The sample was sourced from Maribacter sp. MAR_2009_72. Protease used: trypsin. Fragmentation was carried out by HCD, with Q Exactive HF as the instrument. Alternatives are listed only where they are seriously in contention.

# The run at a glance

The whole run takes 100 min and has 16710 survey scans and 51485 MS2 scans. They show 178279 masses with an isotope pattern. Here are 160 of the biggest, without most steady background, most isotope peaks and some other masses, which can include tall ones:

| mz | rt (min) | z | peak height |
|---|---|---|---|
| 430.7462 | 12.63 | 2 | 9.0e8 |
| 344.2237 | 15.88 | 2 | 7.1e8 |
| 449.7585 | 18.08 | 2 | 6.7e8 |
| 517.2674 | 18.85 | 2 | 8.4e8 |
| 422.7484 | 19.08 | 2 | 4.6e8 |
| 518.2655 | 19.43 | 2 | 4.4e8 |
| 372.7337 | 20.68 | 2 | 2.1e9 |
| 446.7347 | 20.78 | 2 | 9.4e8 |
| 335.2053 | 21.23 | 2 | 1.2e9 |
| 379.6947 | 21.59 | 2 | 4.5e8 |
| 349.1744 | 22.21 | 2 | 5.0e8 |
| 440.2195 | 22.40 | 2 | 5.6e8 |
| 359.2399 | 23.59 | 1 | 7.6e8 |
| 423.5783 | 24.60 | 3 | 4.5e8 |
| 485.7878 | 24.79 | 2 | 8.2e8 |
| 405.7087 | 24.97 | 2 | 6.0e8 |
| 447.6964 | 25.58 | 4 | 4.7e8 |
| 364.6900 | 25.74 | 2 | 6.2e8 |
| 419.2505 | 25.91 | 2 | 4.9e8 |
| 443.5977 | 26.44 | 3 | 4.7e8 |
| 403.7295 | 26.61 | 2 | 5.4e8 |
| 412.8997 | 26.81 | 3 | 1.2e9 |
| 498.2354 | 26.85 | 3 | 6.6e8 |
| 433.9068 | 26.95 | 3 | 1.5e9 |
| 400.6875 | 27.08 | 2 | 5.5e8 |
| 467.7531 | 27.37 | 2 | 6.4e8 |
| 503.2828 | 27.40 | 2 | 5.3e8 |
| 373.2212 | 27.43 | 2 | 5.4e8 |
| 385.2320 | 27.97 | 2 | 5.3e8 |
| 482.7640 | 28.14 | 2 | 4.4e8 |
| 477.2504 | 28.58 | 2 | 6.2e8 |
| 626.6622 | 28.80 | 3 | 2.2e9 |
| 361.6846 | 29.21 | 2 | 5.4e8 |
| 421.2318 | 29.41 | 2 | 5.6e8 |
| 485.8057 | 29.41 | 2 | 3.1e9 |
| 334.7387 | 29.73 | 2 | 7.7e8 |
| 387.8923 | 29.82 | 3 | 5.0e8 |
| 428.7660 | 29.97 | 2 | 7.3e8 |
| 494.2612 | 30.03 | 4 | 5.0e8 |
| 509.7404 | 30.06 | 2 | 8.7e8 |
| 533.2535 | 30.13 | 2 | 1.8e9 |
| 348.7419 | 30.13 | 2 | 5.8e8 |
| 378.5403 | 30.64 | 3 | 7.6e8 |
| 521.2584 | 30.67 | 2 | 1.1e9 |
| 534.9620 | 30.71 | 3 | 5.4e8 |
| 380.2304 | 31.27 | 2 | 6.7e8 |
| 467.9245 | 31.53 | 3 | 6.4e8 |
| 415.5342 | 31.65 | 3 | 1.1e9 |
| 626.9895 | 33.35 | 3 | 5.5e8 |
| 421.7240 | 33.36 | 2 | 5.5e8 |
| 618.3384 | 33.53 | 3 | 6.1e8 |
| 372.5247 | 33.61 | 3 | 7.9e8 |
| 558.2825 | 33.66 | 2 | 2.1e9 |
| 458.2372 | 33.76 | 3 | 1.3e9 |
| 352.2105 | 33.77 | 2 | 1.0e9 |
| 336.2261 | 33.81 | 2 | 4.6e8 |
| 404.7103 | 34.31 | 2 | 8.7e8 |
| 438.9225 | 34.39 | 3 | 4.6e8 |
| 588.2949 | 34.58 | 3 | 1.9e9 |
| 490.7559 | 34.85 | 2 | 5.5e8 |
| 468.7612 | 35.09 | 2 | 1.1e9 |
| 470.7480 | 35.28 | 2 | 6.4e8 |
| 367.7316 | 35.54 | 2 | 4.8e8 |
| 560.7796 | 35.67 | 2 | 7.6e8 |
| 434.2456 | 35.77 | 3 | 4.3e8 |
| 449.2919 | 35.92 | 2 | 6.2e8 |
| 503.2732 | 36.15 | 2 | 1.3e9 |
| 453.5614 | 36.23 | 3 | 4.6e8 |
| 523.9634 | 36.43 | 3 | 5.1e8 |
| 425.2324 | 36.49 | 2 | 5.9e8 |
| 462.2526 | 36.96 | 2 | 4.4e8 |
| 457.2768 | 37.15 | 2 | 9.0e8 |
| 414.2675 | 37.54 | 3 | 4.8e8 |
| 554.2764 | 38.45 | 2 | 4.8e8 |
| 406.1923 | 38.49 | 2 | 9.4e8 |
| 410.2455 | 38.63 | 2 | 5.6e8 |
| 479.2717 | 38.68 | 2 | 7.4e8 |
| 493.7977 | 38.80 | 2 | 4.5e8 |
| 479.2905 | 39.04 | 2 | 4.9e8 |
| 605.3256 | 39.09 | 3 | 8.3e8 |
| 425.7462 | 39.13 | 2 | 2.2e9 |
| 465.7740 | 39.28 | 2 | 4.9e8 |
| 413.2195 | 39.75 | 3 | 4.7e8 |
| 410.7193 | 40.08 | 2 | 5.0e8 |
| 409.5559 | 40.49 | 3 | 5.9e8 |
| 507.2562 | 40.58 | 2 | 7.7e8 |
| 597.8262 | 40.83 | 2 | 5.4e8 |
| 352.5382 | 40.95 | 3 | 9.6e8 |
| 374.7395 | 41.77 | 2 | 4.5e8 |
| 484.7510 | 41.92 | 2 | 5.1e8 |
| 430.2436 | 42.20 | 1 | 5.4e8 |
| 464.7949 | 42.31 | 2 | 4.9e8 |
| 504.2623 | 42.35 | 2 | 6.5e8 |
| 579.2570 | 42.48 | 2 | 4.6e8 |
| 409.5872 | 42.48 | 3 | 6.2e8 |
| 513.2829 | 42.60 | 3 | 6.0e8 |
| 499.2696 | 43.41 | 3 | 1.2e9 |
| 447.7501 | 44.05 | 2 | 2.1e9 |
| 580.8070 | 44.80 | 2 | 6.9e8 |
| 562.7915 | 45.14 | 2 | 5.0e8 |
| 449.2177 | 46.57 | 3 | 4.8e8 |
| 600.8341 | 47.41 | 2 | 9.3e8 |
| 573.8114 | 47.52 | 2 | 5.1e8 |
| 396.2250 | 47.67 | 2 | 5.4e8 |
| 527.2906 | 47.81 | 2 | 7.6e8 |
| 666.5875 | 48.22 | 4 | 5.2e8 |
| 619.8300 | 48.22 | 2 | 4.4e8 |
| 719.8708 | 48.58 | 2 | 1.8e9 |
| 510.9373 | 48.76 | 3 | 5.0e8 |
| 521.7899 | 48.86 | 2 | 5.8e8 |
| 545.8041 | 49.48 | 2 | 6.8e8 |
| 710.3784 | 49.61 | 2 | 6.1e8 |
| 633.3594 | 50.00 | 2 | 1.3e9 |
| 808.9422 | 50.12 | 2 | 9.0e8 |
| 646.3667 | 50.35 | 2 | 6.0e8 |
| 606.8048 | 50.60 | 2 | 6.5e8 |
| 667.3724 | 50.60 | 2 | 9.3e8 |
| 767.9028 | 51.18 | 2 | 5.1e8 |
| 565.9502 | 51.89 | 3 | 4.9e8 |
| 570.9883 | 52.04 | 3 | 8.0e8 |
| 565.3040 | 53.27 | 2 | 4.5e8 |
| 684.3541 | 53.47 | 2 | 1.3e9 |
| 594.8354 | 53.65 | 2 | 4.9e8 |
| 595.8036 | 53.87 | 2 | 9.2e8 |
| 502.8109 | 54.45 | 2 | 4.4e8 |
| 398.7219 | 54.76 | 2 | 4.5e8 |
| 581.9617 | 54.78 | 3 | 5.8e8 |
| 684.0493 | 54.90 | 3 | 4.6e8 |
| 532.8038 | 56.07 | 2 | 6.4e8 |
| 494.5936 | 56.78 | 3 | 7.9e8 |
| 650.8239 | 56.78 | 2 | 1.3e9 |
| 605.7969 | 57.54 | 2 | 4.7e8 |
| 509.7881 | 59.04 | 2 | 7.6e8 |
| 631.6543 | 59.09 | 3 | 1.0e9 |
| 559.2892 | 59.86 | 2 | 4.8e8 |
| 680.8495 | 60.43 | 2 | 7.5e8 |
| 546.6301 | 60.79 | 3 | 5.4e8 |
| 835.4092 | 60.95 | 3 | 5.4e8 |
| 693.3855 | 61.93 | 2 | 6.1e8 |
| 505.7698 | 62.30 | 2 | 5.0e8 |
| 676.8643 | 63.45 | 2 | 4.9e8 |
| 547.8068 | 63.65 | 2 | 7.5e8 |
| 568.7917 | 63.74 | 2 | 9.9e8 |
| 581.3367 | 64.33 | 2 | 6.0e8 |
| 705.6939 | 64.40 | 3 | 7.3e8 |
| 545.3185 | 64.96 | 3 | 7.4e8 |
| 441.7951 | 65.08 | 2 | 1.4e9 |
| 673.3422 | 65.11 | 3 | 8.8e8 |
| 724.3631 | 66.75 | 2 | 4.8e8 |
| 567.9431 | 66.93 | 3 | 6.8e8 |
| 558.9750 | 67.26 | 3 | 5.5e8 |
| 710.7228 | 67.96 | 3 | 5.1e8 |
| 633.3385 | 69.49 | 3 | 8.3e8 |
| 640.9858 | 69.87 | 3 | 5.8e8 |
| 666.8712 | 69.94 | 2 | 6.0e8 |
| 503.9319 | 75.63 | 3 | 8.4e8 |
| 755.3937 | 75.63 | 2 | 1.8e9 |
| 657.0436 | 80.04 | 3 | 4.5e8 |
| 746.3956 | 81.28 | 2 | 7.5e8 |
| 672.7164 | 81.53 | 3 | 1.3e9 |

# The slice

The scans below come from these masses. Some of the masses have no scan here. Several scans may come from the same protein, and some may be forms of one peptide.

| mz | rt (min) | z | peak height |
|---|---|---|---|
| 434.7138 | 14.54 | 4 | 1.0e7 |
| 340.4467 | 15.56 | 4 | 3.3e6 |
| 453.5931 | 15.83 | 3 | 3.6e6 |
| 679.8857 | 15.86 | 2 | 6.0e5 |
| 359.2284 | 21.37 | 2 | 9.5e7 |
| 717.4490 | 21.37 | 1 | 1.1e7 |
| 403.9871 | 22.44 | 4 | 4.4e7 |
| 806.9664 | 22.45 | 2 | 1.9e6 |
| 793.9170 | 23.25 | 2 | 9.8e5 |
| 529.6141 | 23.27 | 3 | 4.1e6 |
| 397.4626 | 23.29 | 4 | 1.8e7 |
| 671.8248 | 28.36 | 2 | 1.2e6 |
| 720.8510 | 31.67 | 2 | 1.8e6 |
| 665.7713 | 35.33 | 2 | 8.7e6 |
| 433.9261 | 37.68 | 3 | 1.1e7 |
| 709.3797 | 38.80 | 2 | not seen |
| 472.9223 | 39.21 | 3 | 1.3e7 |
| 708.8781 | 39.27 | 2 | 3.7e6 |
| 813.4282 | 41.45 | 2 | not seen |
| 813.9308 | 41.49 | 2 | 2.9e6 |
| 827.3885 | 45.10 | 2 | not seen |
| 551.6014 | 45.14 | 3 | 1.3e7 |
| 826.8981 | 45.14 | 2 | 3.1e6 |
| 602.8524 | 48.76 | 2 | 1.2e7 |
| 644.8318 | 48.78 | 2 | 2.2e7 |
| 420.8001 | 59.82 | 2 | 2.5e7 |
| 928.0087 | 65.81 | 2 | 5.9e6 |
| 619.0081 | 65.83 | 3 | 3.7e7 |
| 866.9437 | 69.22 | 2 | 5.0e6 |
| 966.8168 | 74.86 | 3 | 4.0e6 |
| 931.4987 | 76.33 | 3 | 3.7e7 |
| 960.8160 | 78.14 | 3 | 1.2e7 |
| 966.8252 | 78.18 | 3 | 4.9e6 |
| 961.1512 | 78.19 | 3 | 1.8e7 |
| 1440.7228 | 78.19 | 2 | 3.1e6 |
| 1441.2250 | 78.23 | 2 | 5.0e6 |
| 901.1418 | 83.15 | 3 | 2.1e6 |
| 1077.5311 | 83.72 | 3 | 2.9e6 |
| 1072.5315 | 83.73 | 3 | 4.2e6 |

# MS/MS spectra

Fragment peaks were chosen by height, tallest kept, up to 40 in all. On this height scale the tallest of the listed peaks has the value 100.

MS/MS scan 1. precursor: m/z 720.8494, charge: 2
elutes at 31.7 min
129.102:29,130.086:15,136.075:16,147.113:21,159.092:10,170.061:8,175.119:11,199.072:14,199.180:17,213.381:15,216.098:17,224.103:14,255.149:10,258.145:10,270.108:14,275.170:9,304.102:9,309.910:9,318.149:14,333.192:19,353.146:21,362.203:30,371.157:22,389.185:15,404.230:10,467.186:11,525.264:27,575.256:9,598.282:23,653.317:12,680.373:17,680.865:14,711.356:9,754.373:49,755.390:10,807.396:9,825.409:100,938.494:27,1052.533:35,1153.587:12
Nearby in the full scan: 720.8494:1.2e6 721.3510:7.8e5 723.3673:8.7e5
What each peak is: 147.113 y1 +K, 275.170 y2 +Q, 362.203 y3 +S, 525.264 y4 +Y, 653.317 y5 +Q, 754.373 y6 +T, 825.409 y7 +A, 938.494 y8 +I, 1052.533 y9 +N, 1153.587 y10 +T, 129.102 y1-H2O, 130.086 y1-NH3, 258.145 y2-NH3, 807.396 y7-H2O, 199.072 b2-H2O, 270.108 b3-H2O, 371.157 b4-H2O, 598.282 b6-H2O, 216.098 internal TN, 136.075 imm. Y
Candidate: ESATNIATQYSQK
Confidence in the match: 99%

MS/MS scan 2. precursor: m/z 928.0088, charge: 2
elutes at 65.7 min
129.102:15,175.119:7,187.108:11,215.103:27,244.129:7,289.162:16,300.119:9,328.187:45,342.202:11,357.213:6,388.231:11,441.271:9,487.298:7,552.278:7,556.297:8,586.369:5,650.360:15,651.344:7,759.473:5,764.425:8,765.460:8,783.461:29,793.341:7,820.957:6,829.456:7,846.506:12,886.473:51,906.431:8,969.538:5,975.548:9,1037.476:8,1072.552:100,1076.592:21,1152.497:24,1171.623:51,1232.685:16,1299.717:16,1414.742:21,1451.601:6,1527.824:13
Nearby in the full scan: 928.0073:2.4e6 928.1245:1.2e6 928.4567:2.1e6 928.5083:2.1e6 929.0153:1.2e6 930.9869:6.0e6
What each peak is: 175.119 y1 +R, 289.162 y3 +GG, 388.231 y4 +V, 487.298 y5 +V, 586.369 y6 +V, 829.456 y8 +NE, 886.473 y9 +G, 1072.552 y10 +W, 1171.623 y11 +V, 1299.717 y12 +K, 650.360 y12++, 1414.742 y13 +D, 1527.824 y14 +L, 764.425 y14++, 820.957 y15++ +I, 215.103 b2 +DV, 328.187 b3 +I, 441.271 b4 +L, 556.297 b5 +D, 783.461 b7 +KV, 969.538 b8 +W, 187.108 a2, 244.129 internal DK, 342.202 internal ILD, 357.213 internal LDK
Candidate: DVILDKVWGNEVVVGGR
Confidence in the match: 99%

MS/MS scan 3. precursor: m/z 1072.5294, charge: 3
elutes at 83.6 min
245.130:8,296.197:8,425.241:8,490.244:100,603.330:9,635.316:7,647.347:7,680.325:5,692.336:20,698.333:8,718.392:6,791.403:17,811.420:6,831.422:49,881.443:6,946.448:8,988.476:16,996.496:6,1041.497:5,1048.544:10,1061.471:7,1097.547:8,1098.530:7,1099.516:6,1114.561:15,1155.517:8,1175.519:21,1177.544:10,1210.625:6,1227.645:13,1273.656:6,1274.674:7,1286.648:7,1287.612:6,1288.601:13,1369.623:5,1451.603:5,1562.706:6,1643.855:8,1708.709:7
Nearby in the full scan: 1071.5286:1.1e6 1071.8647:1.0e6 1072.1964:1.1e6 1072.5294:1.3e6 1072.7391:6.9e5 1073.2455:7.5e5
What each peak is: 490.244 y4, 603.330 y5 +L, 831.422 y7 +PM, 946.448 y8 +D, 1061.471 y9 +D, 1175.519 y10 +N, 1288.601 y11 +I, 245.130 b2 +LM, 1114.561 b9, 1227.645 b10 +I, 1041.497 y19-NH3++, 1210.625 b10-NH3, 296.197 internal PVV, 425.241 internal PVVE
Candidate: LMVNLLDEWIPVVEGSEINDDPMLPMSR picked at isotope +3
Confidence in the match: 90%

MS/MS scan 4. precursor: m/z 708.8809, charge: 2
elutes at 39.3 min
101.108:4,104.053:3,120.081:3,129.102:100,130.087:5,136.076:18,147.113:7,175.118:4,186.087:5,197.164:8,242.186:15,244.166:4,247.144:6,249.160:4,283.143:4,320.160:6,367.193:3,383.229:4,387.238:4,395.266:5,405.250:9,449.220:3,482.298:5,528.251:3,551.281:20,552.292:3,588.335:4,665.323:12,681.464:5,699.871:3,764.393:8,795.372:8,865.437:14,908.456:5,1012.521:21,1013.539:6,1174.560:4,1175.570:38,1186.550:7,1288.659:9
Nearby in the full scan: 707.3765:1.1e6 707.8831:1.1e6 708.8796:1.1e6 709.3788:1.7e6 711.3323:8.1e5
What each peak is: 147.113 y1 +K, 367.193 y3 +GY, 551.281 y5 +PS, 665.323 y6 +N, 764.393 y7 +V, 865.437 y8 +T, 1012.521 y9 +F, 1175.570 y10 +Y, 1288.659 y11 +I, 242.186 b2 +KI, 405.250 b3 +Y, 129.102 y1-H2O, 130.087 y1-NH3, 387.238 b3-H2O, 101.108 a1, 699.871 p-H2O++, 120.081 imm. F, 136.076 imm. Y
Candidate: KIYFTVNPSGYK
Confidence in the match: 99%
Protein: PASTA domain-containing protein (V1I91_15650, A0ABU7IXJ5, Maribacter cobaltidurans)

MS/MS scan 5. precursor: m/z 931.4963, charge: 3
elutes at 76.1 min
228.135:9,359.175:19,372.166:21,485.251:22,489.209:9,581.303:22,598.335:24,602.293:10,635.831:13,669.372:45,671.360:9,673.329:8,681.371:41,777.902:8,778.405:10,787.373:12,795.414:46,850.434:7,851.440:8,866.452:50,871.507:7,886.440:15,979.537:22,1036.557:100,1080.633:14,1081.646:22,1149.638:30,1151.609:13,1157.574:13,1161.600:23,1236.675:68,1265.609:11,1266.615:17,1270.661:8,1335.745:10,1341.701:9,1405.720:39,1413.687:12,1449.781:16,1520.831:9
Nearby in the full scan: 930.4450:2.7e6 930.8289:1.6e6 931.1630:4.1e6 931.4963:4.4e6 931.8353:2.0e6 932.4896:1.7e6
What each peak is: no ion series assigned
Candidate: not identified
Part of the spectrum fits: SFHLLAPGYGNLANVSLGLANPYFVR/3 at m/z 930.83, with 372.166 b3, 485.251 b4, 598.335 b5, 669.372 b6, 681.371 y5, 795.414 y6, 866.452 y7, 979.537 y8, 1036.557 y9, 1149.638 y10, 1157.574 b11, 1236.675 y11, 1270.661 b12, 1335.745 y12, 1341.701 b13, 1449.781 y13, 1520.831 y14

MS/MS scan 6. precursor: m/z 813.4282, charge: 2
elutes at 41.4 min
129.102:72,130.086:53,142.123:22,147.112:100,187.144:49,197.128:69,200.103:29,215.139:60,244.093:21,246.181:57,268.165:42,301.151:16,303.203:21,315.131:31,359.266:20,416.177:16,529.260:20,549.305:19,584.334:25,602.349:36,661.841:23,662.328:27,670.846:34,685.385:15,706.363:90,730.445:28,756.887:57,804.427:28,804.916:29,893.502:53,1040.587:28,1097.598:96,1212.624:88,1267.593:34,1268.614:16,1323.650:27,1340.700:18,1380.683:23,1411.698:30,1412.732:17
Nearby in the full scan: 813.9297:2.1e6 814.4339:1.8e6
What each peak is: 147.112 y1 +K, 246.181 y2 +V, 359.266 y3 +L, 602.349 y5 +NE, 730.445 y6 +K, 893.502 y7 +Y, 1097.598 y9 +GF, 549.305 y9++, 1212.624 y10 +D, 670.846 y11++ +Q, 706.363 y12++ +A, 756.887 y13++ +T, 215.139 b2 +LT, 529.260 b5 +AQD, 1267.593 b11, 1380.683 b12 +L, 129.102 y1-H2O, 130.086 y1-NH3, 584.334 y5-H2O, 1323.650 y11-NH3, 661.841 y11-H2O++, 662.328 y11-NH3++, 197.128 b2-H2O, 268.165 b3-H2O, 187.144 a2, 804.427 p-H2O++, 804.916 p-NH3++, 200.103 internal AQ, 244.093 internal QD, 301.151 internal TAQ, 315.131 internal AQD, 416.177 internal TAQD
Candidate: LTAQDGFYKNELVK
Confidence in the match: 99%

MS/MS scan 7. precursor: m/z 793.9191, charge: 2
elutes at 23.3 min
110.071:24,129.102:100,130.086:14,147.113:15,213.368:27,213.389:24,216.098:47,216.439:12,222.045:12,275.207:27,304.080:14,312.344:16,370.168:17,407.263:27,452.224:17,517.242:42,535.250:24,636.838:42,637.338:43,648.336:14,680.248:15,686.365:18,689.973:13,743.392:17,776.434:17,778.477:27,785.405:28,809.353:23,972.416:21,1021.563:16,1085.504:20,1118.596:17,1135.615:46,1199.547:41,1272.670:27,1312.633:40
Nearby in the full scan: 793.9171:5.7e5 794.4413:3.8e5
What each peak is: 147.113 y1 +K, 275.207 y2 +K, 778.477 y6, 1021.563 y8 +QD, 1135.615 y9 +N, 1272.670 y10 +H, 636.838 y10++, 686.365 y11++ +V, 743.392 y12++ +N, 216.098 b2 +TN, 452.224 b4 +VH, 809.353 b7 +NQD, 972.416 b8 +Y, 1085.504 b9 +L, 1199.547 b10 +N, 1312.633 b11 +I, 129.102 y1-H2O, 130.086 y1-NH3, 1118.596 y9-NH3, 785.405 p-NH3++, 110.071 imm. H, 637.338 y10++ isotope
Candidate: TNVHNQDYLNIKK
Confidence in the match: 99%

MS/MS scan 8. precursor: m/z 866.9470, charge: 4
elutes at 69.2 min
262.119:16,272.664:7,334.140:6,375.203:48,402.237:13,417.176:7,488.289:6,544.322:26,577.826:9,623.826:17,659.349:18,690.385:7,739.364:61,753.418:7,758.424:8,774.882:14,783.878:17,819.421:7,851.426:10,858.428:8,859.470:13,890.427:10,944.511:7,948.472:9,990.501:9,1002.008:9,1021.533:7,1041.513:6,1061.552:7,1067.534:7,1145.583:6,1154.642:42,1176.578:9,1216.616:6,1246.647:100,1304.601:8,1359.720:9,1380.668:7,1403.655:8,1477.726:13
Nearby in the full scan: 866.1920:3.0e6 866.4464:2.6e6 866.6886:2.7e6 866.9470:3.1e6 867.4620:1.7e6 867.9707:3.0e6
What each peak is: 544.322 y5, 272.664 y5++, 659.349 y6 +D, 758.424 y7 +V, 859.470 y8 +T, 990.501 y9 +M, 1145.583 b10, 1216.616 b11 +A
Candidate: VLNDKFGIEEALMTTVHATTATQMTVDGPSRK picked at isotope +3
Confidence in the match: 45%
Also possible: VLNDKFGIEEALMTTVHATTATQ(deam)MTVDGPSRK picked at isotope +2 (15%)
A deamidated peptide is hard to tell from a heavier isotope of the unmodified one.

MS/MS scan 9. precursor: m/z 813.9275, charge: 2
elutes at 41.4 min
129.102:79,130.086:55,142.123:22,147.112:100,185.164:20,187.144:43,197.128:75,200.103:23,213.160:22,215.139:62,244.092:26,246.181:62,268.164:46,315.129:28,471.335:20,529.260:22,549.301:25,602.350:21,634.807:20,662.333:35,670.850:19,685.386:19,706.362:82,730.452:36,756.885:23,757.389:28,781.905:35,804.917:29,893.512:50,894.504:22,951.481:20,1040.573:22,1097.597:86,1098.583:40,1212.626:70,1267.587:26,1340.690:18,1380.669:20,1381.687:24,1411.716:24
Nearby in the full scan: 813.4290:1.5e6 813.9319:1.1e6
What each peak is: 147.112 y1 +K, 246.181 y2 +V, 602.350 y5 +NEL, 730.452 y6 +K, 893.512 y7 +Y, 1040.573 y8 +F, 1097.597 y9 +G, 549.301 y9++, 1212.626 y10 +D, 1340.690 y11 +Q, 670.850 y11++, 1411.716 y12 +A, 706.362 y12++, 756.885 y13++ +T, 215.139 b2 +LT, 529.260 b5 +AQD, 1267.587 b11, 1380.669 b12 +L, 129.102 y1-H2O, 130.086 y1-NH3, 662.333 y11-NH3++, 197.128 b2-H2O, 268.164 b3-H2O, 187.144 a2, 804.917 p-NH3++, 185.164 internal LV-CO, 200.103 internal AQ, 213.160 internal LV, 244.092 internal QD, 315.129 internal AQD, 757.389 y13++ isotope
Candidate: LTAQDGFYKNELVK picked at isotope +1
Confidence in the match: 99%

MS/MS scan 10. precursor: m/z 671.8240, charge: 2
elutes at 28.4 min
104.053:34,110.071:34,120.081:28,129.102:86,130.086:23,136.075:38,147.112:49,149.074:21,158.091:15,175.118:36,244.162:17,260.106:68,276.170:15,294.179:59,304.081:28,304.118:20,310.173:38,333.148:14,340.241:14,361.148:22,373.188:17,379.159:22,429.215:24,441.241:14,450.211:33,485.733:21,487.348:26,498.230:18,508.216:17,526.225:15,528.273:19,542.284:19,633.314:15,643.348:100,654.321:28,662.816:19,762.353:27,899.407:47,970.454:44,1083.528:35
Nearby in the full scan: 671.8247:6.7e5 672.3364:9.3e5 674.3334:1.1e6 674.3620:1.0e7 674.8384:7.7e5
What each peak is: 175.118 y1 +R, 633.314 y5, 762.353 y6 +E, 899.407 y7 +H, 450.211 y7++, 970.454 y8 +A, 485.733 y8++, 1083.528 y9 +L, 542.284 y9++, 260.106 b2 +MQ, 373.188 b3 +L, 158.091 y1-NH3, 662.816 p-H2O++, 104.053 imm. M, 110.071 imm. H
Candidate: MQLAHEEISER
Confidence in the match: 99%

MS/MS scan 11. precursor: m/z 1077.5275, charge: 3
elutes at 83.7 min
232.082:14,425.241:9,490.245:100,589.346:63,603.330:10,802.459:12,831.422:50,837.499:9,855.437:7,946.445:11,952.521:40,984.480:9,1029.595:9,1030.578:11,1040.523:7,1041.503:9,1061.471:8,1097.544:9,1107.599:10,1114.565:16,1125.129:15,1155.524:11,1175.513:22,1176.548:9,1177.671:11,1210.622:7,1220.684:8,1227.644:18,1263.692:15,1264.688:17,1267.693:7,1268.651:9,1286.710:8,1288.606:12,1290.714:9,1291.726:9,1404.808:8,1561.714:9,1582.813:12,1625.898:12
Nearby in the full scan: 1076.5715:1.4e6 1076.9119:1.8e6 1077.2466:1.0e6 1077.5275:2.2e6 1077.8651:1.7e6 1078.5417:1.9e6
What each peak is: 490.245 y4, 603.330 y5 +L, 831.422 y7 +PM, 946.445 y8 +D, 1061.471 y9 +D, 1175.513 y10 +N, 1288.606 y11 +I, 1561.714 y14 +GSE, 1114.565 b9, 1227.644 b10 +I, 1097.544 b9-NH3, 1210.622 b10-NH3
Candidate: LMVNLLDEWIP(ox)VVEGSEINDDPMLPMSR picked at isotope +2
Confidence in the match: 75%
Also possible: LM(ox)VNLLDEWIPVVEGSEINDDPMLPMSR picked at isotope +2 (15%)
The site of the modification is ambiguous.

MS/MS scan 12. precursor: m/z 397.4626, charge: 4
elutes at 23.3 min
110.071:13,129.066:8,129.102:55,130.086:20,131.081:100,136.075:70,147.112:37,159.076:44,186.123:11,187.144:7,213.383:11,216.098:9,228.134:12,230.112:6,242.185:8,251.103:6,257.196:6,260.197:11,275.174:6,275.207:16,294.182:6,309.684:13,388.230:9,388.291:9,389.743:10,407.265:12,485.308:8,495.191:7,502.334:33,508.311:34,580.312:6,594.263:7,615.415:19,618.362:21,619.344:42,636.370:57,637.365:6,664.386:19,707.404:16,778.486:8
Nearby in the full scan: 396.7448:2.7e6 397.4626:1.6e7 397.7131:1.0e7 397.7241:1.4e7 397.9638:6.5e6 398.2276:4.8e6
Same neutral mass as scan 7, in a different charge state and at about the same time. The peaks in common include scan 7's b2, y1, y2 and y6.
What each peak is: 147.112 y1 +K, 275.207 y2 +K, 388.291 y3 +I, 502.334 y4 +N, 615.415 y5 +L, 778.486 y6 +Y, 389.743 y6++, 216.098 b2 +TN, 129.102 y1-H2O, 130.086 y1-NH3, 257.196 y2-H2O, 485.308 y4-NH3, 495.191 internal HNQD, 110.071 imm. H, 136.075 imm. Y
Candidate: TNVHNQDYLNIKK
Confidence in the match: 99%

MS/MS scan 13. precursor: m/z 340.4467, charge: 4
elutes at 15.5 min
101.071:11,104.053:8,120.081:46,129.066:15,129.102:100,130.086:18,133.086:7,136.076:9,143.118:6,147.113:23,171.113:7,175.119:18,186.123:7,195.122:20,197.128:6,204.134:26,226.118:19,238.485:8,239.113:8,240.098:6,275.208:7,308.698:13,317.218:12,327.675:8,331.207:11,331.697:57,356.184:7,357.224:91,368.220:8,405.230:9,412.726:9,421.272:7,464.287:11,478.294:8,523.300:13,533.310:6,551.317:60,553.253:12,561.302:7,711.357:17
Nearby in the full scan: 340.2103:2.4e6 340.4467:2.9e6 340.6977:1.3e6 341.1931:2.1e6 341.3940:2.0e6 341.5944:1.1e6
What each peak is: 175.119 y1 +R, 308.698 y5++, 357.224 y6++ +P, 238.485 y6+++, 421.272 y7++ +K, 478.294 y8++ +N, 368.220 y9+++ +F, 239.113 b2-H2O, 240.098 b2-NH3, 101.071 a1, 120.081 imm. F
Candidate: QQFNKPSVVRR
Confidence in the match: 99%

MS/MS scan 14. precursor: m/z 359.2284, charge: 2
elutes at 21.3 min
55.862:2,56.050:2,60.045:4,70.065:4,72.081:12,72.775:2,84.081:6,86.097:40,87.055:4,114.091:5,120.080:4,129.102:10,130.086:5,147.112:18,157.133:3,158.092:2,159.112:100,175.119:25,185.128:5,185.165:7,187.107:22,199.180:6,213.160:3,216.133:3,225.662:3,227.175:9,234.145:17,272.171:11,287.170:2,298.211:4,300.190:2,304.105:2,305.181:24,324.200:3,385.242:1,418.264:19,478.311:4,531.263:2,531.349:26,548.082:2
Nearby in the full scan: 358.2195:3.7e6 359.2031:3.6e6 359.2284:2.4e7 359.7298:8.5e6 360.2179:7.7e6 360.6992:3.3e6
What each peak is: 147.112 y1 +K, 234.145 y2 +S, 305.181 y3 +A, 418.264 y4 +L, 531.349 y5 +I, 187.107 b2 +SV, 300.190 b3 +I, 129.102 y1-H2O, 130.086 y1-NH3, 216.133 y2-H2O, 287.170 y3-H2O, 60.045 a1, 159.112 a2, 157.133 internal LA-CO, 185.128 internal LA, 185.165 internal VI-CO, 199.180 internal IL-CO, 213.160 internal VI, 227.175 internal IL, 298.211 internal ILA, 385.242 internal ILAS, 72.081 imm. V, 84.081 imm. K-NH3, 86.097 imm. L/I
Candidate: SVILASK
Confidence in the match: 98%

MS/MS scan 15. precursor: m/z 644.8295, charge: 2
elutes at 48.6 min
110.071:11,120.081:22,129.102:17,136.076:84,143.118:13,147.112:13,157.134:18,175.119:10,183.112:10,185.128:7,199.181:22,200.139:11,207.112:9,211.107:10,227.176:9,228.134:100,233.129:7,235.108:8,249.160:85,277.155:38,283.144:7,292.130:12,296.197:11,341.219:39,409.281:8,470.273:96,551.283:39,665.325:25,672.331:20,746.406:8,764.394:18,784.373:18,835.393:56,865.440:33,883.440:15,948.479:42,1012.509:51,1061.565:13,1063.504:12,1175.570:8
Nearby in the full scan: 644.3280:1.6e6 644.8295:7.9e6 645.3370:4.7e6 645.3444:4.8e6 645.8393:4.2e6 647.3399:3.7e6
Relative to scan 4, this peptide measures about 128.10 Da lighter. Recurring here: that scan's y1, y5, y6, y7, y8, y9 and y10. Shifted by that mass: scan 4's b3 to 277.155 (b2 here).
What each peak is: 147.112 y1 +K, 551.283 y5, 665.325 y6 +N, 764.394 y7 +V, 865.440 y8 +T, 1012.509 y9 +F, 1175.570 y10 +Y, 277.155 b2 +IY, 129.102 y1-H2O, 249.160 a2, 120.081 imm. F, 136.076 imm. Y
Candidate: IYFTVNPSGYK
Confidence in the match: 99%
Protein: PASTA domain-containing protein (V1I91_15650, A0ABU7IXJ5, Maribacter cobaltidurans)
Likely also present: LNILYSDPTPR/2 at m/z 644.85, with 175.119 y1, 228.134 b2, 341.219 b3, 470.273 y4, 672.331 y6, 835.393 y7, 948.479 y8, 1061.565 y9

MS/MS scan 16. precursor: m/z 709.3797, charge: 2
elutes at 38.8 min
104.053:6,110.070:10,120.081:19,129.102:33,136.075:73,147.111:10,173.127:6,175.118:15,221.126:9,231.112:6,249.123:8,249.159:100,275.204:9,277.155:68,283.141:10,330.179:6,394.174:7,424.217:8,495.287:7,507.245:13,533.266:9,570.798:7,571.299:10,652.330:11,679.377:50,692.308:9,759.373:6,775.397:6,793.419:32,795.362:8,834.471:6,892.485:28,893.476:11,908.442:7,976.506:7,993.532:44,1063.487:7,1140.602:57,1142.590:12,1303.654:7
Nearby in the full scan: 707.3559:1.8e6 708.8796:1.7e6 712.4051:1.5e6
What each peak is: 147.111 y1 +K, 275.204 y2 +K, 495.287 y4 +GY, 679.377 y6 +PS, 793.419 y7 +N, 892.485 y8 +V, 993.532 y9 +T, 1140.602 y10 +F, 570.798 y10++, 1303.654 y11 +Y, 652.330 y11++, 277.155 b2 +IY, 424.217 b3 +F, 129.102 y1-H2O, 775.397 y7-H2O, 976.506 y9-NH3, 249.159 a2, 221.126 internal FT-CO, 231.112 internal FT-H2O, 249.123 internal FT, 533.266 internal PSGYK, 120.081 imm. F, 136.075 imm. Y, 571.299 y10++ isotope
Candidate: IYFTVNPSGYKK picked at isotope +1
Confidence in the match: 99%
Protein: PASTA domain-containing protein (V1I91_15650, A0ABU7IXJ5, Maribacter cobaltidurans)

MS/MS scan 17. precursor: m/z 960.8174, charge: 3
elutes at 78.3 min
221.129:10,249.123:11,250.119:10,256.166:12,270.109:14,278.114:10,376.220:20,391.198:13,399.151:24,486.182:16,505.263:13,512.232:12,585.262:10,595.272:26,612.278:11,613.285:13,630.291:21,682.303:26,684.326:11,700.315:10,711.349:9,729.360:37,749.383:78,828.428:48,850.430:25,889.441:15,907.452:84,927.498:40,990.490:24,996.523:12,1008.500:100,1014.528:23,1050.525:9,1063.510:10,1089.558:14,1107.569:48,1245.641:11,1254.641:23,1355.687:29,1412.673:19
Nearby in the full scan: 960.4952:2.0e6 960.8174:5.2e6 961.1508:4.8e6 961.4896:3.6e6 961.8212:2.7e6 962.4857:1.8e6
What each peak is: 376.220 y4, 505.263 y5 +E, 749.383 y7 +PF, 850.430 y8 +T, 907.452 y9 +G, 1008.500 y10 +T, 1107.569 y11 +V, 1254.641 y12 +F, 1355.687 y13 +T, 256.166 b3 +VGV, 630.291 b7, 729.360 b8 +V, 828.428 b9 +V, 927.498 b10 +V, 1014.528 b11 +S, 1412.673 b15, 889.441 y9-H2O, 990.490 y10-H2O, 1089.558 y11-H2O, 612.278 b7-H2O, 711.349 b8-H2O, 996.523 b11-H2O, 221.129 internal TF-CO, 249.123 internal TF, 270.109 internal PGD, 399.151 internal PGDE, 512.232 internal PGDEI, 613.285 internal PGDEIT
Candidate: VGVMAGDVVVSPGDEITFVTGTPFEGTAK
Confidence in the match: 99%

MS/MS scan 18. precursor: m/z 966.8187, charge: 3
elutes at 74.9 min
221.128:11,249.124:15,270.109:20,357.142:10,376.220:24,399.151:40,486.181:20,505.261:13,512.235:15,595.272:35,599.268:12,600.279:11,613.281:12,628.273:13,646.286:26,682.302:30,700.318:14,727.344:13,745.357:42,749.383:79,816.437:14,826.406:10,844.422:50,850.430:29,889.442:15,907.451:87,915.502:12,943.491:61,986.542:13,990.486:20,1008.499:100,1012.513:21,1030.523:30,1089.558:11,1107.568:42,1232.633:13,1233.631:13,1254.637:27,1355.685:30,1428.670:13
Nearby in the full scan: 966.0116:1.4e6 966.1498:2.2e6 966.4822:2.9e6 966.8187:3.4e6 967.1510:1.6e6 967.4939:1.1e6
What each peak is: 376.220 y4, 505.261 y5 +E, 749.383 y7 +PF, 850.430 y8 +T, 907.451 y9 +G, 1008.499 y10 +T, 1107.568 y11 +V, 1254.637 y12 +F, 1355.685 y13 +T, 646.286 b7, 745.357 b8 +V, 844.422 b9 +V, 943.491 b10 +V, 1030.523 b11 +S, 1428.670 b15, 889.442 y9-H2O, 990.486 y10-H2O, 1089.558 y11-H2O, 628.273 b7-H2O, 727.344 b8-H2O, 826.406 b9-H2O, 1012.513 b11-H2O, 915.502 a10, 221.128 internal TF-CO, 249.124 internal TF, 270.109 internal PGD, 357.142 internal SPGD, 399.151 internal PGDE, 512.235 internal PGDEI, 613.281 internal PGDEIT
Candidate: VGVM(ox)AGDVVVSPGDEITFVTGTPFEGTAK picked at isotope +2
Confidence in the match: 99%

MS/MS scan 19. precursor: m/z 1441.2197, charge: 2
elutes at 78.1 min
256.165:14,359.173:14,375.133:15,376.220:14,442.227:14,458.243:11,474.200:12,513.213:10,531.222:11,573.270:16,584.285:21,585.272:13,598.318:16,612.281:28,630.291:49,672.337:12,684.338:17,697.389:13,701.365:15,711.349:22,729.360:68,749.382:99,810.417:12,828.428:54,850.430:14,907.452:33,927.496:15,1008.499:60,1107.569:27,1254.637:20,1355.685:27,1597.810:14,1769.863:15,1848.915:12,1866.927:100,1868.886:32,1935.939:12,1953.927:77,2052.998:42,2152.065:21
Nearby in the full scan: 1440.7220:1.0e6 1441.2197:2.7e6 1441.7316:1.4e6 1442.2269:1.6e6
What each peak is: 376.220 y4, 749.382 y7 +PFE, 850.430 y8 +T, 907.452 y9 +G, 1008.499 y10 +T, 1107.569 y11 +V, 1254.637 y12 +F, 1355.685 y13 +T, 1597.810 y15 +EI, 1769.863 y17 +GD, 1866.927 y18 +P, 1953.927 y19 +S, 2052.998 y20 +V, 2152.065 y21 +V, 256.165 b3 +VGV, 458.243 b5 +MA, 630.291 b7 +GD, 729.360 b8 +V, 828.428 b9 +V, 927.496 b10 +V, 1848.915 y18-H2O, 1935.939 y19-H2O, 612.281 b7-H2O, 711.349 b8-H2O, 810.417 b9-H2O, 701.365 a8, 359.173 internal GVMA, 375.133 internal MAGD
Candidate: VGVMAGDVVVSPGDEITFVTGTPFEGTAK picked at isotope +1
Confidence in the match: 99%

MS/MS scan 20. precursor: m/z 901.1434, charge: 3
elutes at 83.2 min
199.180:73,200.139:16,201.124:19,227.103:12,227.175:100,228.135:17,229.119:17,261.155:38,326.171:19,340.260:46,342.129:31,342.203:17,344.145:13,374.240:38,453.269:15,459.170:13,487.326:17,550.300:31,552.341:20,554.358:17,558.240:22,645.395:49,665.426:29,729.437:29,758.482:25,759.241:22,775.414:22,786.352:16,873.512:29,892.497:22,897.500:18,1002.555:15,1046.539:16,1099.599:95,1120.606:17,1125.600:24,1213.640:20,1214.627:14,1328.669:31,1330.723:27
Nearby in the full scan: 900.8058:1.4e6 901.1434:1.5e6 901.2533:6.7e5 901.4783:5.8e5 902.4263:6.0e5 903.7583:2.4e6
What each peak is: 261.155 y2 +NK, 374.240 y3 +L, 487.326 y4 +I, 645.395 y6 +GT, 758.482 y7 +L, 873.512 y8 +D, 1002.555 y9 +E, 1099.599 y10 +P, 550.300 y10++, 1213.640 y11 +N, 1328.669 y12 +D, 227.175 b2 +LL, 340.260 b3 +I, 897.500 b8, 1125.600 b10 +LD, 199.180 a2, 200.139 internal LN-CO, 201.124 internal ID-CO, 227.103 internal PE, 228.135 internal LN, 229.119 internal ID, 342.129 internal PED, 342.203 internal IID, 344.145 internal DDL, 459.170 internal DDLD
Candidate: LLIIDVDDLDFVDNPEDLGTILNK picked at isotope +2
Confidence in the match: 99%

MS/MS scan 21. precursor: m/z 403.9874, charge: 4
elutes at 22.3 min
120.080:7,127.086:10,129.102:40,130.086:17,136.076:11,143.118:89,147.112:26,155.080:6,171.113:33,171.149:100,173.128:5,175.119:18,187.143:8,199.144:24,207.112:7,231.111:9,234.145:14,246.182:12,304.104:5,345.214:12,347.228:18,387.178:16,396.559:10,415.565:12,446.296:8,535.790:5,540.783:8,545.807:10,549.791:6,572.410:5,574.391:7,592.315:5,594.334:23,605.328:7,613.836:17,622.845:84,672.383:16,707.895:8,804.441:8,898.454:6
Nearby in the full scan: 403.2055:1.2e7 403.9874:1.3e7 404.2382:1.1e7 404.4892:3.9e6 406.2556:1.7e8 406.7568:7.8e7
What each peak is: 147.112 y1 +K, 246.182 y2 +V, 347.228 y3 +T, 446.296 y4 +V, 574.391 y5 +K, 345.214 y6++ +D, 804.441 y7 +D, 545.807 y10++ +GTK, 594.334 y11++ +P, 396.559 y11+++, 622.845 y12++ +G, 415.565 y12+++, 672.383 y13++ +V, 707.895 y14++ +A, 199.144 b2 +VV, 129.102 y1-H2O, 130.086 y1-NH3, 613.836 y12-H2O++, 171.149 a2, 127.086 internal GP-CO, 143.118 internal VA-CO, 155.080 internal GP, 171.113 internal VA
Candidate: VVAVGPGTKDDKVTVK
Confidence in the match: 99%

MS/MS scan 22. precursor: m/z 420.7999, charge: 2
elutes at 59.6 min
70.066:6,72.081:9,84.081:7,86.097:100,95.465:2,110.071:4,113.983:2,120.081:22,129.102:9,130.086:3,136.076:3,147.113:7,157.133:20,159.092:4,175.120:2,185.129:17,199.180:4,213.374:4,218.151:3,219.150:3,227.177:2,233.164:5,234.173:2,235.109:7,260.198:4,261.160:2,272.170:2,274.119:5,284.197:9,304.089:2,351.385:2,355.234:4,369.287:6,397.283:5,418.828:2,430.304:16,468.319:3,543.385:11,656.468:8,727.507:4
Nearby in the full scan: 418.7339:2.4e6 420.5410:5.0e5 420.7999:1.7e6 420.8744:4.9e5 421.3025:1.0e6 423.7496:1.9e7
What each peak is: 147.113 y1 +K, 260.198 y2 +L, 430.304 y4 +GL, 543.385 y5 +I, 656.468 y6 +I, 727.507 y7 +A, 185.129 b2 +LA, 468.319 b5 +IIG, 129.102 y1-H2O, 130.086 y1-NH3, 157.133 a2, 199.180 internal II-CO, 227.177 internal II, 284.197 internal IIG, 355.234 internal AIIG, 397.283 internal IIGL, 84.081 imm. K-NH3, 86.097 imm. L/I
Candidate: LAIIGLLK
Confidence in the match: 98%
Protein: Ribose 5-phosphate isomerase B (SAMN05192540_1136, A0A1H4KZ32, Maribacter dokdonensis)

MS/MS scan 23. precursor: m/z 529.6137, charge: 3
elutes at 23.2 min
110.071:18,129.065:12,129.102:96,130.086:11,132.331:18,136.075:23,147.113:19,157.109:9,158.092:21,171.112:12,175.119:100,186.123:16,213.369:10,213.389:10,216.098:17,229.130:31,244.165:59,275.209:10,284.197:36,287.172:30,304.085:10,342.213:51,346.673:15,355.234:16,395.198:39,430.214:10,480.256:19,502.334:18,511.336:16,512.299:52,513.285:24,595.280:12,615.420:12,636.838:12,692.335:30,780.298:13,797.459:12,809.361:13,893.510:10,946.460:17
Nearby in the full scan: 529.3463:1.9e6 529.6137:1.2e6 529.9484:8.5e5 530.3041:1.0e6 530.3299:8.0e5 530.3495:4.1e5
The same neutral mass as scan 12, at another charge and at about the same time. Shared peaks include scan 12's b2, y1, y2, y4 and y5.
What each peak is: 147.113 y1 +K, 275.209 y2 +K, 502.334 y4 +NI, 615.420 y5 +L, 893.510 y7 +DY, 636.838 y10++ +HNQ, 216.098 b2 +TN, 809.361 b7, 129.102 y1-H2O, 130.086 y1-NH3, 287.172 a3, 110.071 imm. H, 136.075 imm. Y
Candidate: TNVHNQDYLNIKK
Confidence in the match: 99%

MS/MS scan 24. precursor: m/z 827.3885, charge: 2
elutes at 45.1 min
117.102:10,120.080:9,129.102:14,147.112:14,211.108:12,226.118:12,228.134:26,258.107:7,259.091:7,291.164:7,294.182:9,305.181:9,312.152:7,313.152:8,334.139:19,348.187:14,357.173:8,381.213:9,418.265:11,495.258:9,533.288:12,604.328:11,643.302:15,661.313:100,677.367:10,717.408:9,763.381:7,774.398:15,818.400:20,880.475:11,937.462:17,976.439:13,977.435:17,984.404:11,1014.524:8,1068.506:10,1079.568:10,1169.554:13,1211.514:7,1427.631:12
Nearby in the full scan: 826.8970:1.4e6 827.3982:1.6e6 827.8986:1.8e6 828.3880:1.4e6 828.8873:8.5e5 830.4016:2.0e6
What each peak is: 147.112 y1 +K, 294.182 y2 +F, 381.213 y3 +S, 677.367 y6 +PQA, 643.302 b5, 976.439 b8 +GFE, 129.102 y1-H2O, 818.400 p-NH3++, 120.080 imm. F, 977.435 b8 isotope
Candidate: ERDIEGFEPQASFK picked at isotope +1
Confidence in the match: 55%
Also possible: ERDIEGFEPQ(deam)ASFK (15%)
A deamidated peptide is hard to tell from a heavier isotope of the unmodified one.

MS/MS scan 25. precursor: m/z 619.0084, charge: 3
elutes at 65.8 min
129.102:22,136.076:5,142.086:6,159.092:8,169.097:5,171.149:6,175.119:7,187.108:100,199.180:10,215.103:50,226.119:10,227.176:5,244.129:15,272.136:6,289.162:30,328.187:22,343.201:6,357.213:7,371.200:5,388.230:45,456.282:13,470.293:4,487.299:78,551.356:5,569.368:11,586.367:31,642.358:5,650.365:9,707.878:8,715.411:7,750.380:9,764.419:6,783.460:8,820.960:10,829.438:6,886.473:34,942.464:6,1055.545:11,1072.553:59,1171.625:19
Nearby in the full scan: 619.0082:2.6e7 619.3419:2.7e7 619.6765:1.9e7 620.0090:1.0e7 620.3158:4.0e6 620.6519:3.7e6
Same neutral mass as scan 2, in a different charge state and at about the same time. Recurring here: scan 2's y5, y6, y9, y10, y11, y12++, y14++ and y15++.
What each peak is: 175.119 y1 +R, 289.162 y3 +GG, 388.230 y4 +V, 487.299 y5 +V, 586.367 y6 +V, 715.411 y7 +E, 886.473 y9 +GN, 1072.553 y10 +W, 1171.625 y11 +V, 650.365 y12++ +K, 707.878 y13++ +D, 764.419 y14++ +L, 820.960 y15++ +I, 215.103 b2 +DV, 328.187 b3 +I, 783.460 b7, 272.136 y3-NH3, 371.200 y4-NH3, 187.108 a2, 199.180 internal IL-CO, 227.176 internal IL, 244.129 internal DK, 357.213 internal LDK, 456.282 internal LDKV, 159.092 imm. W
Candidate: DVILDKVWGNEVVVGGR
Confidence in the match: 99%

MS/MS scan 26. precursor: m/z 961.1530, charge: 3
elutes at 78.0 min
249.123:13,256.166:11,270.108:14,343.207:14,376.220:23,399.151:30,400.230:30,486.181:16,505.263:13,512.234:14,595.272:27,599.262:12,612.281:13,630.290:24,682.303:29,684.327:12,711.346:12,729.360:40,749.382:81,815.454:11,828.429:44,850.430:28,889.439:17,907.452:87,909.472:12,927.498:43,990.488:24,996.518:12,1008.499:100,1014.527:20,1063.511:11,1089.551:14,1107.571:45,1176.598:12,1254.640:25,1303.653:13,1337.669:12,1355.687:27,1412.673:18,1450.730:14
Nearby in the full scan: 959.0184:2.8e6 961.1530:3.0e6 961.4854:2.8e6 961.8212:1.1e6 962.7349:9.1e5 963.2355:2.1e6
What each peak is: 376.220 y4, 505.263 y5 +E, 749.382 y7 +PF, 850.430 y8 +T, 907.452 y9 +G, 1008.499 y10 +T, 1107.571 y11 +V, 1254.640 y12 +F, 1355.687 y13 +T, 256.166 b3 +VGV, 630.290 b7, 729.360 b8 +V, 828.429 b9 +V, 927.498 b10 +V, 1014.527 b11 +S, 1412.673 b15, 889.439 y9-H2O, 990.488 y10-H2O, 1089.551 y11-H2O, 1337.669 y13-H2O, 612.281 b7-H2O, 711.346 b8-H2O, 996.518 b11-H2O, 249.123 internal TF, 270.108 internal PGD, 399.151 internal PGDE, 512.234 internal PGDEI
Candidate: VGVMAGDVVVSPGDEITFVTGTPFEGTAK picked at isotope +1
Confidence in the match: 99%

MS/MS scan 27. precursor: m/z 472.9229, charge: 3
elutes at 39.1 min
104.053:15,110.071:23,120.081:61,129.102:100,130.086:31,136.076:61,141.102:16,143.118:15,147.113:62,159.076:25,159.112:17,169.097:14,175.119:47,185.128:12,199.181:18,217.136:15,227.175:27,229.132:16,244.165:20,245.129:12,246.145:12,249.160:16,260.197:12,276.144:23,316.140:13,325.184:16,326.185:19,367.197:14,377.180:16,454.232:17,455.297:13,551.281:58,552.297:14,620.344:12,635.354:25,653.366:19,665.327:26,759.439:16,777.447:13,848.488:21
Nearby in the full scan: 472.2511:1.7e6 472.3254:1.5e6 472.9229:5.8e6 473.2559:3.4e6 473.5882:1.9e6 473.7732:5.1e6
Same neutral mass as scan 4, at another charge and at about the same time. The peaks in common include scan 4's y1, y3, y5 and y6.
What each peak is: 147.113 y1 +K, 367.197 y3 +GY, 454.232 y4 +S, 551.281 y5 +P, 276.144 y5++, 665.327 y6 +N, 653.366 b5, 129.102 y1-H2O, 130.086 y1-NH3, 635.354 b5-H2O, 120.081 imm. F, 136.076 imm. Y
Candidate: KIYFTVNPSGYK
Confidence in the match: 99%
Protein: PASTA domain-containing protein (V1I91_15650, A0ABU7IXJ5, Maribacter cobaltidurans)

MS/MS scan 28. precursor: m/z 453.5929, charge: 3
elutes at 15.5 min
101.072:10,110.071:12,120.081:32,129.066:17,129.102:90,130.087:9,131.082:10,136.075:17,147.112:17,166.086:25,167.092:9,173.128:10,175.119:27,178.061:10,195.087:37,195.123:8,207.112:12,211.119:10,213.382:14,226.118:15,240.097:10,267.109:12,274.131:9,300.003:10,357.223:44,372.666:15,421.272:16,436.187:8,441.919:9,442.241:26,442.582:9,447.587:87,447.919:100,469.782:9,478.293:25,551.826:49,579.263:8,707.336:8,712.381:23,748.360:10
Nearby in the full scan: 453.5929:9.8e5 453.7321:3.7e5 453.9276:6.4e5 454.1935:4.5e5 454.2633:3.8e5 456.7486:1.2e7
Same neutral mass as scan 13, at another charge and at about the same time. Recurring here: scan 13's y1, y6++, y7++ and y8++.
What each peak is: 175.119 y1 +R, 357.223 y6++, 421.272 y7++ +K, 478.293 y8++ +N, 551.826 y9++ +F, 469.782 y8-NH3++, 240.097 b2-NH3, 101.072 a1, 447.587 p-H2O+++, 447.919 p-NH3+++, 120.081 imm. F
Candidate: QQFNKPSVVRR
Confidence in the match: 99%

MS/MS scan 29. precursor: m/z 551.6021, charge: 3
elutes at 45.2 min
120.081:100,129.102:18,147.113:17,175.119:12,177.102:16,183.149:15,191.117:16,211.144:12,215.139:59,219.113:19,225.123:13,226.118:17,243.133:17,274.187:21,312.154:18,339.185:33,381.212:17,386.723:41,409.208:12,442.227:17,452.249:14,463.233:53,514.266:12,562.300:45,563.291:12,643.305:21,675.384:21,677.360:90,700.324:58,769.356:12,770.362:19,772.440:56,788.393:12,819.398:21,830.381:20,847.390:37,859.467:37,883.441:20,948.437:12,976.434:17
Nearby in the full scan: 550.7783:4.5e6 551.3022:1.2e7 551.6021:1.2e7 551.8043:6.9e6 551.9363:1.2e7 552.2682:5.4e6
What each peak is: 147.113 y1 +K, 381.212 y3 +SF, 452.249 y4 +A, 677.360 y6 +PQ, 339.185 y6++, 514.266 b4, 643.305 b5 +E, 700.324 b6 +G, 847.390 b7 +F, 976.434 b8 +E, 129.102 y1-H2O, 562.300 y5-H2O, 788.393 y7-H2O, 819.398 a7, 948.437 a8, 226.118 internal PQ, 120.081 imm. F
Candidate: ERDIEGFEPQASFK
Confidence in the match: 99%
Likely also present: ELSPLVGMQK/2 at m/z 551.30, with 243.133 b2, 463.233 y4, 675.384 y6, 772.440 y7, 859.467 y8

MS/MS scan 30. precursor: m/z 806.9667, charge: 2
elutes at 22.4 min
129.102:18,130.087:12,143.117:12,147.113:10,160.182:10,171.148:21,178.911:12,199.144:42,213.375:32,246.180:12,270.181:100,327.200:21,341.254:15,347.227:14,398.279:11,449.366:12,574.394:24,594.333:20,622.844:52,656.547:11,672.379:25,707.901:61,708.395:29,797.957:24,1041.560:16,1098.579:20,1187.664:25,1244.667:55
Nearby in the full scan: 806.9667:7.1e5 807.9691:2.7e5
Same neutral mass as scan 21, at another charge and at about the same time. Recurring here: that scan's y1, y2, y3, y5, y11++, y12++, y13++ and y14++.
What each peak is: 147.113 y1 +K, 246.180 y2 +V, 347.227 y3 +T, 574.394 y5 +KV, 1187.664 y11, 594.333 y11++, 1244.667 y12 +G, 622.844 y12++, 672.379 y13++ +V, 707.901 y14++ +A, 199.144 b2 +VV, 270.181 b3 +A, 129.102 y1-H2O, 130.087 y1-NH3, 171.148 a2, 797.957 p-H2O++, 327.200 internal VAVG
Candidate: VVAVGPGTKDDKVTVK
Confidence in the match: 99%

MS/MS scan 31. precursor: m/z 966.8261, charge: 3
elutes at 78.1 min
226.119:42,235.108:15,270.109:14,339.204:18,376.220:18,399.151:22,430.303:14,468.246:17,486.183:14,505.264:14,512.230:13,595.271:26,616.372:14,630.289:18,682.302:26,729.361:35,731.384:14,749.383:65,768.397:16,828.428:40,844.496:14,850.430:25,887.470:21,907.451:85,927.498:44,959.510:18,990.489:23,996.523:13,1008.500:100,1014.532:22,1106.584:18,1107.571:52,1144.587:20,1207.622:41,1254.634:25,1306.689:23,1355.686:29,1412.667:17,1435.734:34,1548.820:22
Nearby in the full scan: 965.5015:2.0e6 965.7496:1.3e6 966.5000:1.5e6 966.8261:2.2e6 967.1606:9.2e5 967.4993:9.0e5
What each peak is: 376.220 y4, 505.264 y5 +E, 749.383 y7 +PF, 850.430 y8 +T, 907.451 y9 +G, 1008.500 y10 +T, 1107.571 y11 +V, 1254.634 y12 +F, 1355.686 y13 +T, 630.289 b7, 729.361 b8 +V, 828.428 b9 +V, 927.498 b10 +V, 1014.532 b11 +S, 990.489 y10-H2O, 996.523 b11-H2O
Candidate: VGVMAGDVVVSP(ox)GDEITFVTGTPFEGTAK picked at isotope +2
Confidence in the match: 90%

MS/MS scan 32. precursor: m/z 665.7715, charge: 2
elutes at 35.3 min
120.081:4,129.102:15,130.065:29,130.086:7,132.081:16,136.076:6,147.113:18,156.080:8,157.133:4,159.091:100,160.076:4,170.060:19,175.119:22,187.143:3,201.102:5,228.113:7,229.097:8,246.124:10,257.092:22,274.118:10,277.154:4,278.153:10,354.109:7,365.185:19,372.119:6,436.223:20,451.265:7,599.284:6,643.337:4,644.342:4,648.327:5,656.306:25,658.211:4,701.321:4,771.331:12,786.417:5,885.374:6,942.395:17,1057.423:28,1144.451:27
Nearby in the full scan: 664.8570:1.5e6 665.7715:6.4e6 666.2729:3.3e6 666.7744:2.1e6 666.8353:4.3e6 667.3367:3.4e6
What each peak is: 147.113 y1 +K, 278.153 y2 +M, 365.185 y3 +S, 436.223 y4 +A, 599.284 y5 +Y, 656.306 y6 +G, 771.331 y7 +D, 885.374 y8 +N, 942.395 y9 +G, 1057.423 y10 +D, 1144.451 y11 +S, 274.118 b2 +WS, 129.102 y1-H2O, 130.086 y1-NH3, 658.211 b6-NH3, 246.124 a2, 136.076 imm. Y, 159.091 imm. W
Candidate: WSDGNDGYASMK
Confidence in the match: 99%

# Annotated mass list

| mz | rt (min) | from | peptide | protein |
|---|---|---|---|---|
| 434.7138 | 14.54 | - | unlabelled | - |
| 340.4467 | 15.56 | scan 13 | QQFNKPSVVRR | - |
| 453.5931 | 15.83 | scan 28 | QQFNKPSVVRR | - |
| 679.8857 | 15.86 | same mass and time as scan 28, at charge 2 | QQFNKPSVVRR | - |
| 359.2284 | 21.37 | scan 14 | SVILASK | - |
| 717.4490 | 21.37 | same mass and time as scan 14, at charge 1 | SVILASK | - |
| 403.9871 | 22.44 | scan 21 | VVAVGPGTKDDKVTVK | - |
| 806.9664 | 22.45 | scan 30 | VVAVGPGTKDDKVTVK | - |
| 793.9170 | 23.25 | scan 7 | TNVHNQDYLNIKK | - |
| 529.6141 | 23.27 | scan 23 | TNVHNQDYLNIKK | - |
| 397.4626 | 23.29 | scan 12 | TNVHNQDYLNIKK | - |
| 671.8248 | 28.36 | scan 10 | MQLAHEEISER | - |
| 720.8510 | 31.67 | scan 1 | ESATNIATQYSQK | - |
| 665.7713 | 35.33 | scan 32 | WSDGNDGYASMK | - |
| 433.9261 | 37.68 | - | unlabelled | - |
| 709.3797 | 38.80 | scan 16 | IYFTVNPSGYKK picked at isotope +1 | PASTA domain-containing protein (A0ABU7IXJ5) |
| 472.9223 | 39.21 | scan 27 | KIYFTVNPSGYK | PASTA domain-containing protein (A0ABU7IXJ5) |
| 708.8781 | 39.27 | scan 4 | KIYFTVNPSGYK | PASTA domain-containing protein (A0ABU7IXJ5) |
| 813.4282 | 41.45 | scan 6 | LTAQDGFYKNELVK | - |
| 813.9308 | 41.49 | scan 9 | LTAQDGFYKNELVK picked at isotope +1 | - |
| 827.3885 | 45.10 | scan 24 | ERDIEGFEPQASFK picked at isotope +1 (uncertain) | - |
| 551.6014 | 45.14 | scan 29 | ERDIEGFEPQASFK | - |
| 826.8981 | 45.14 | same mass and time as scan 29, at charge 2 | ERDIEGFEPQASFK | - |
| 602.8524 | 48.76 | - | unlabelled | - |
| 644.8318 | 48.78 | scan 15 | IYFTVNPSGYK | PASTA domain-containing protein (A0ABU7IXJ5) |
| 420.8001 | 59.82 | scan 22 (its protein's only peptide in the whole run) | LAIIGLLK | Ribose 5-phosphate isomerase B (A0A1H4KZ32) (rests on one peptide) |
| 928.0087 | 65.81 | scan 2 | DVILDKVWGNEVVVGGR | - |
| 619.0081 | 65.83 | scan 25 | DVILDKVWGNEVVVGGR | - |
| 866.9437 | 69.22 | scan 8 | VLNDKFGIEEALMTTVHATTATQMTVDGPSRK picked at isotope +3 (only a guess) | - |
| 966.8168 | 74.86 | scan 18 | VGVM(ox)AGDVVVSPGDEITFVTGTPFEGTAK picked at isotope +2 | - |
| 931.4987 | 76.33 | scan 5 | unlabelled | - |
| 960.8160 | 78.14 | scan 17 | VGVMAGDVVVSPGDEITFVTGTPFEGTAK | - |
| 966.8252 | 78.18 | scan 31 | VGVMAGDVVVSP(ox)GDEITFVTGTPFEGTAK picked at isotope +2 | - |
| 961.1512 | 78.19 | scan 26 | VGVMAGDVVVSPGDEITFVTGTPFEGTAK picked at isotope +1 | - |
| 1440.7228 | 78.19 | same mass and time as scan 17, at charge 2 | VGVMAGDVVVSPGDEITFVTGTPFEGTAK | - |
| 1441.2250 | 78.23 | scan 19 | VGVMAGDVVVSPGDEITFVTGTPFEGTAK picked at isotope +1 | - |
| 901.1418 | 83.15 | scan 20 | LLIIDVDDLDFVDNPEDLGTILNK picked at isotope +2 | - |
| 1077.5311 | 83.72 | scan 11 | LMVNLLDEWIP(ox)VVEGSEINDDPMLPMSR picked at isotope +2 (site uncertain) | - |
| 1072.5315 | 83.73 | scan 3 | LMVNLLDEWIPVVEGSEINDDPMLPMSR picked at isotope +3 | - |

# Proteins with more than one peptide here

- Scans 4, 15, 16 and 27: 3 peptides of PASTA domain-containing protein (V1I91_15650, A0ABU7IXJ5, Maribacter cobaltidurans). These scans cover residues 102-114 of its 195 residues.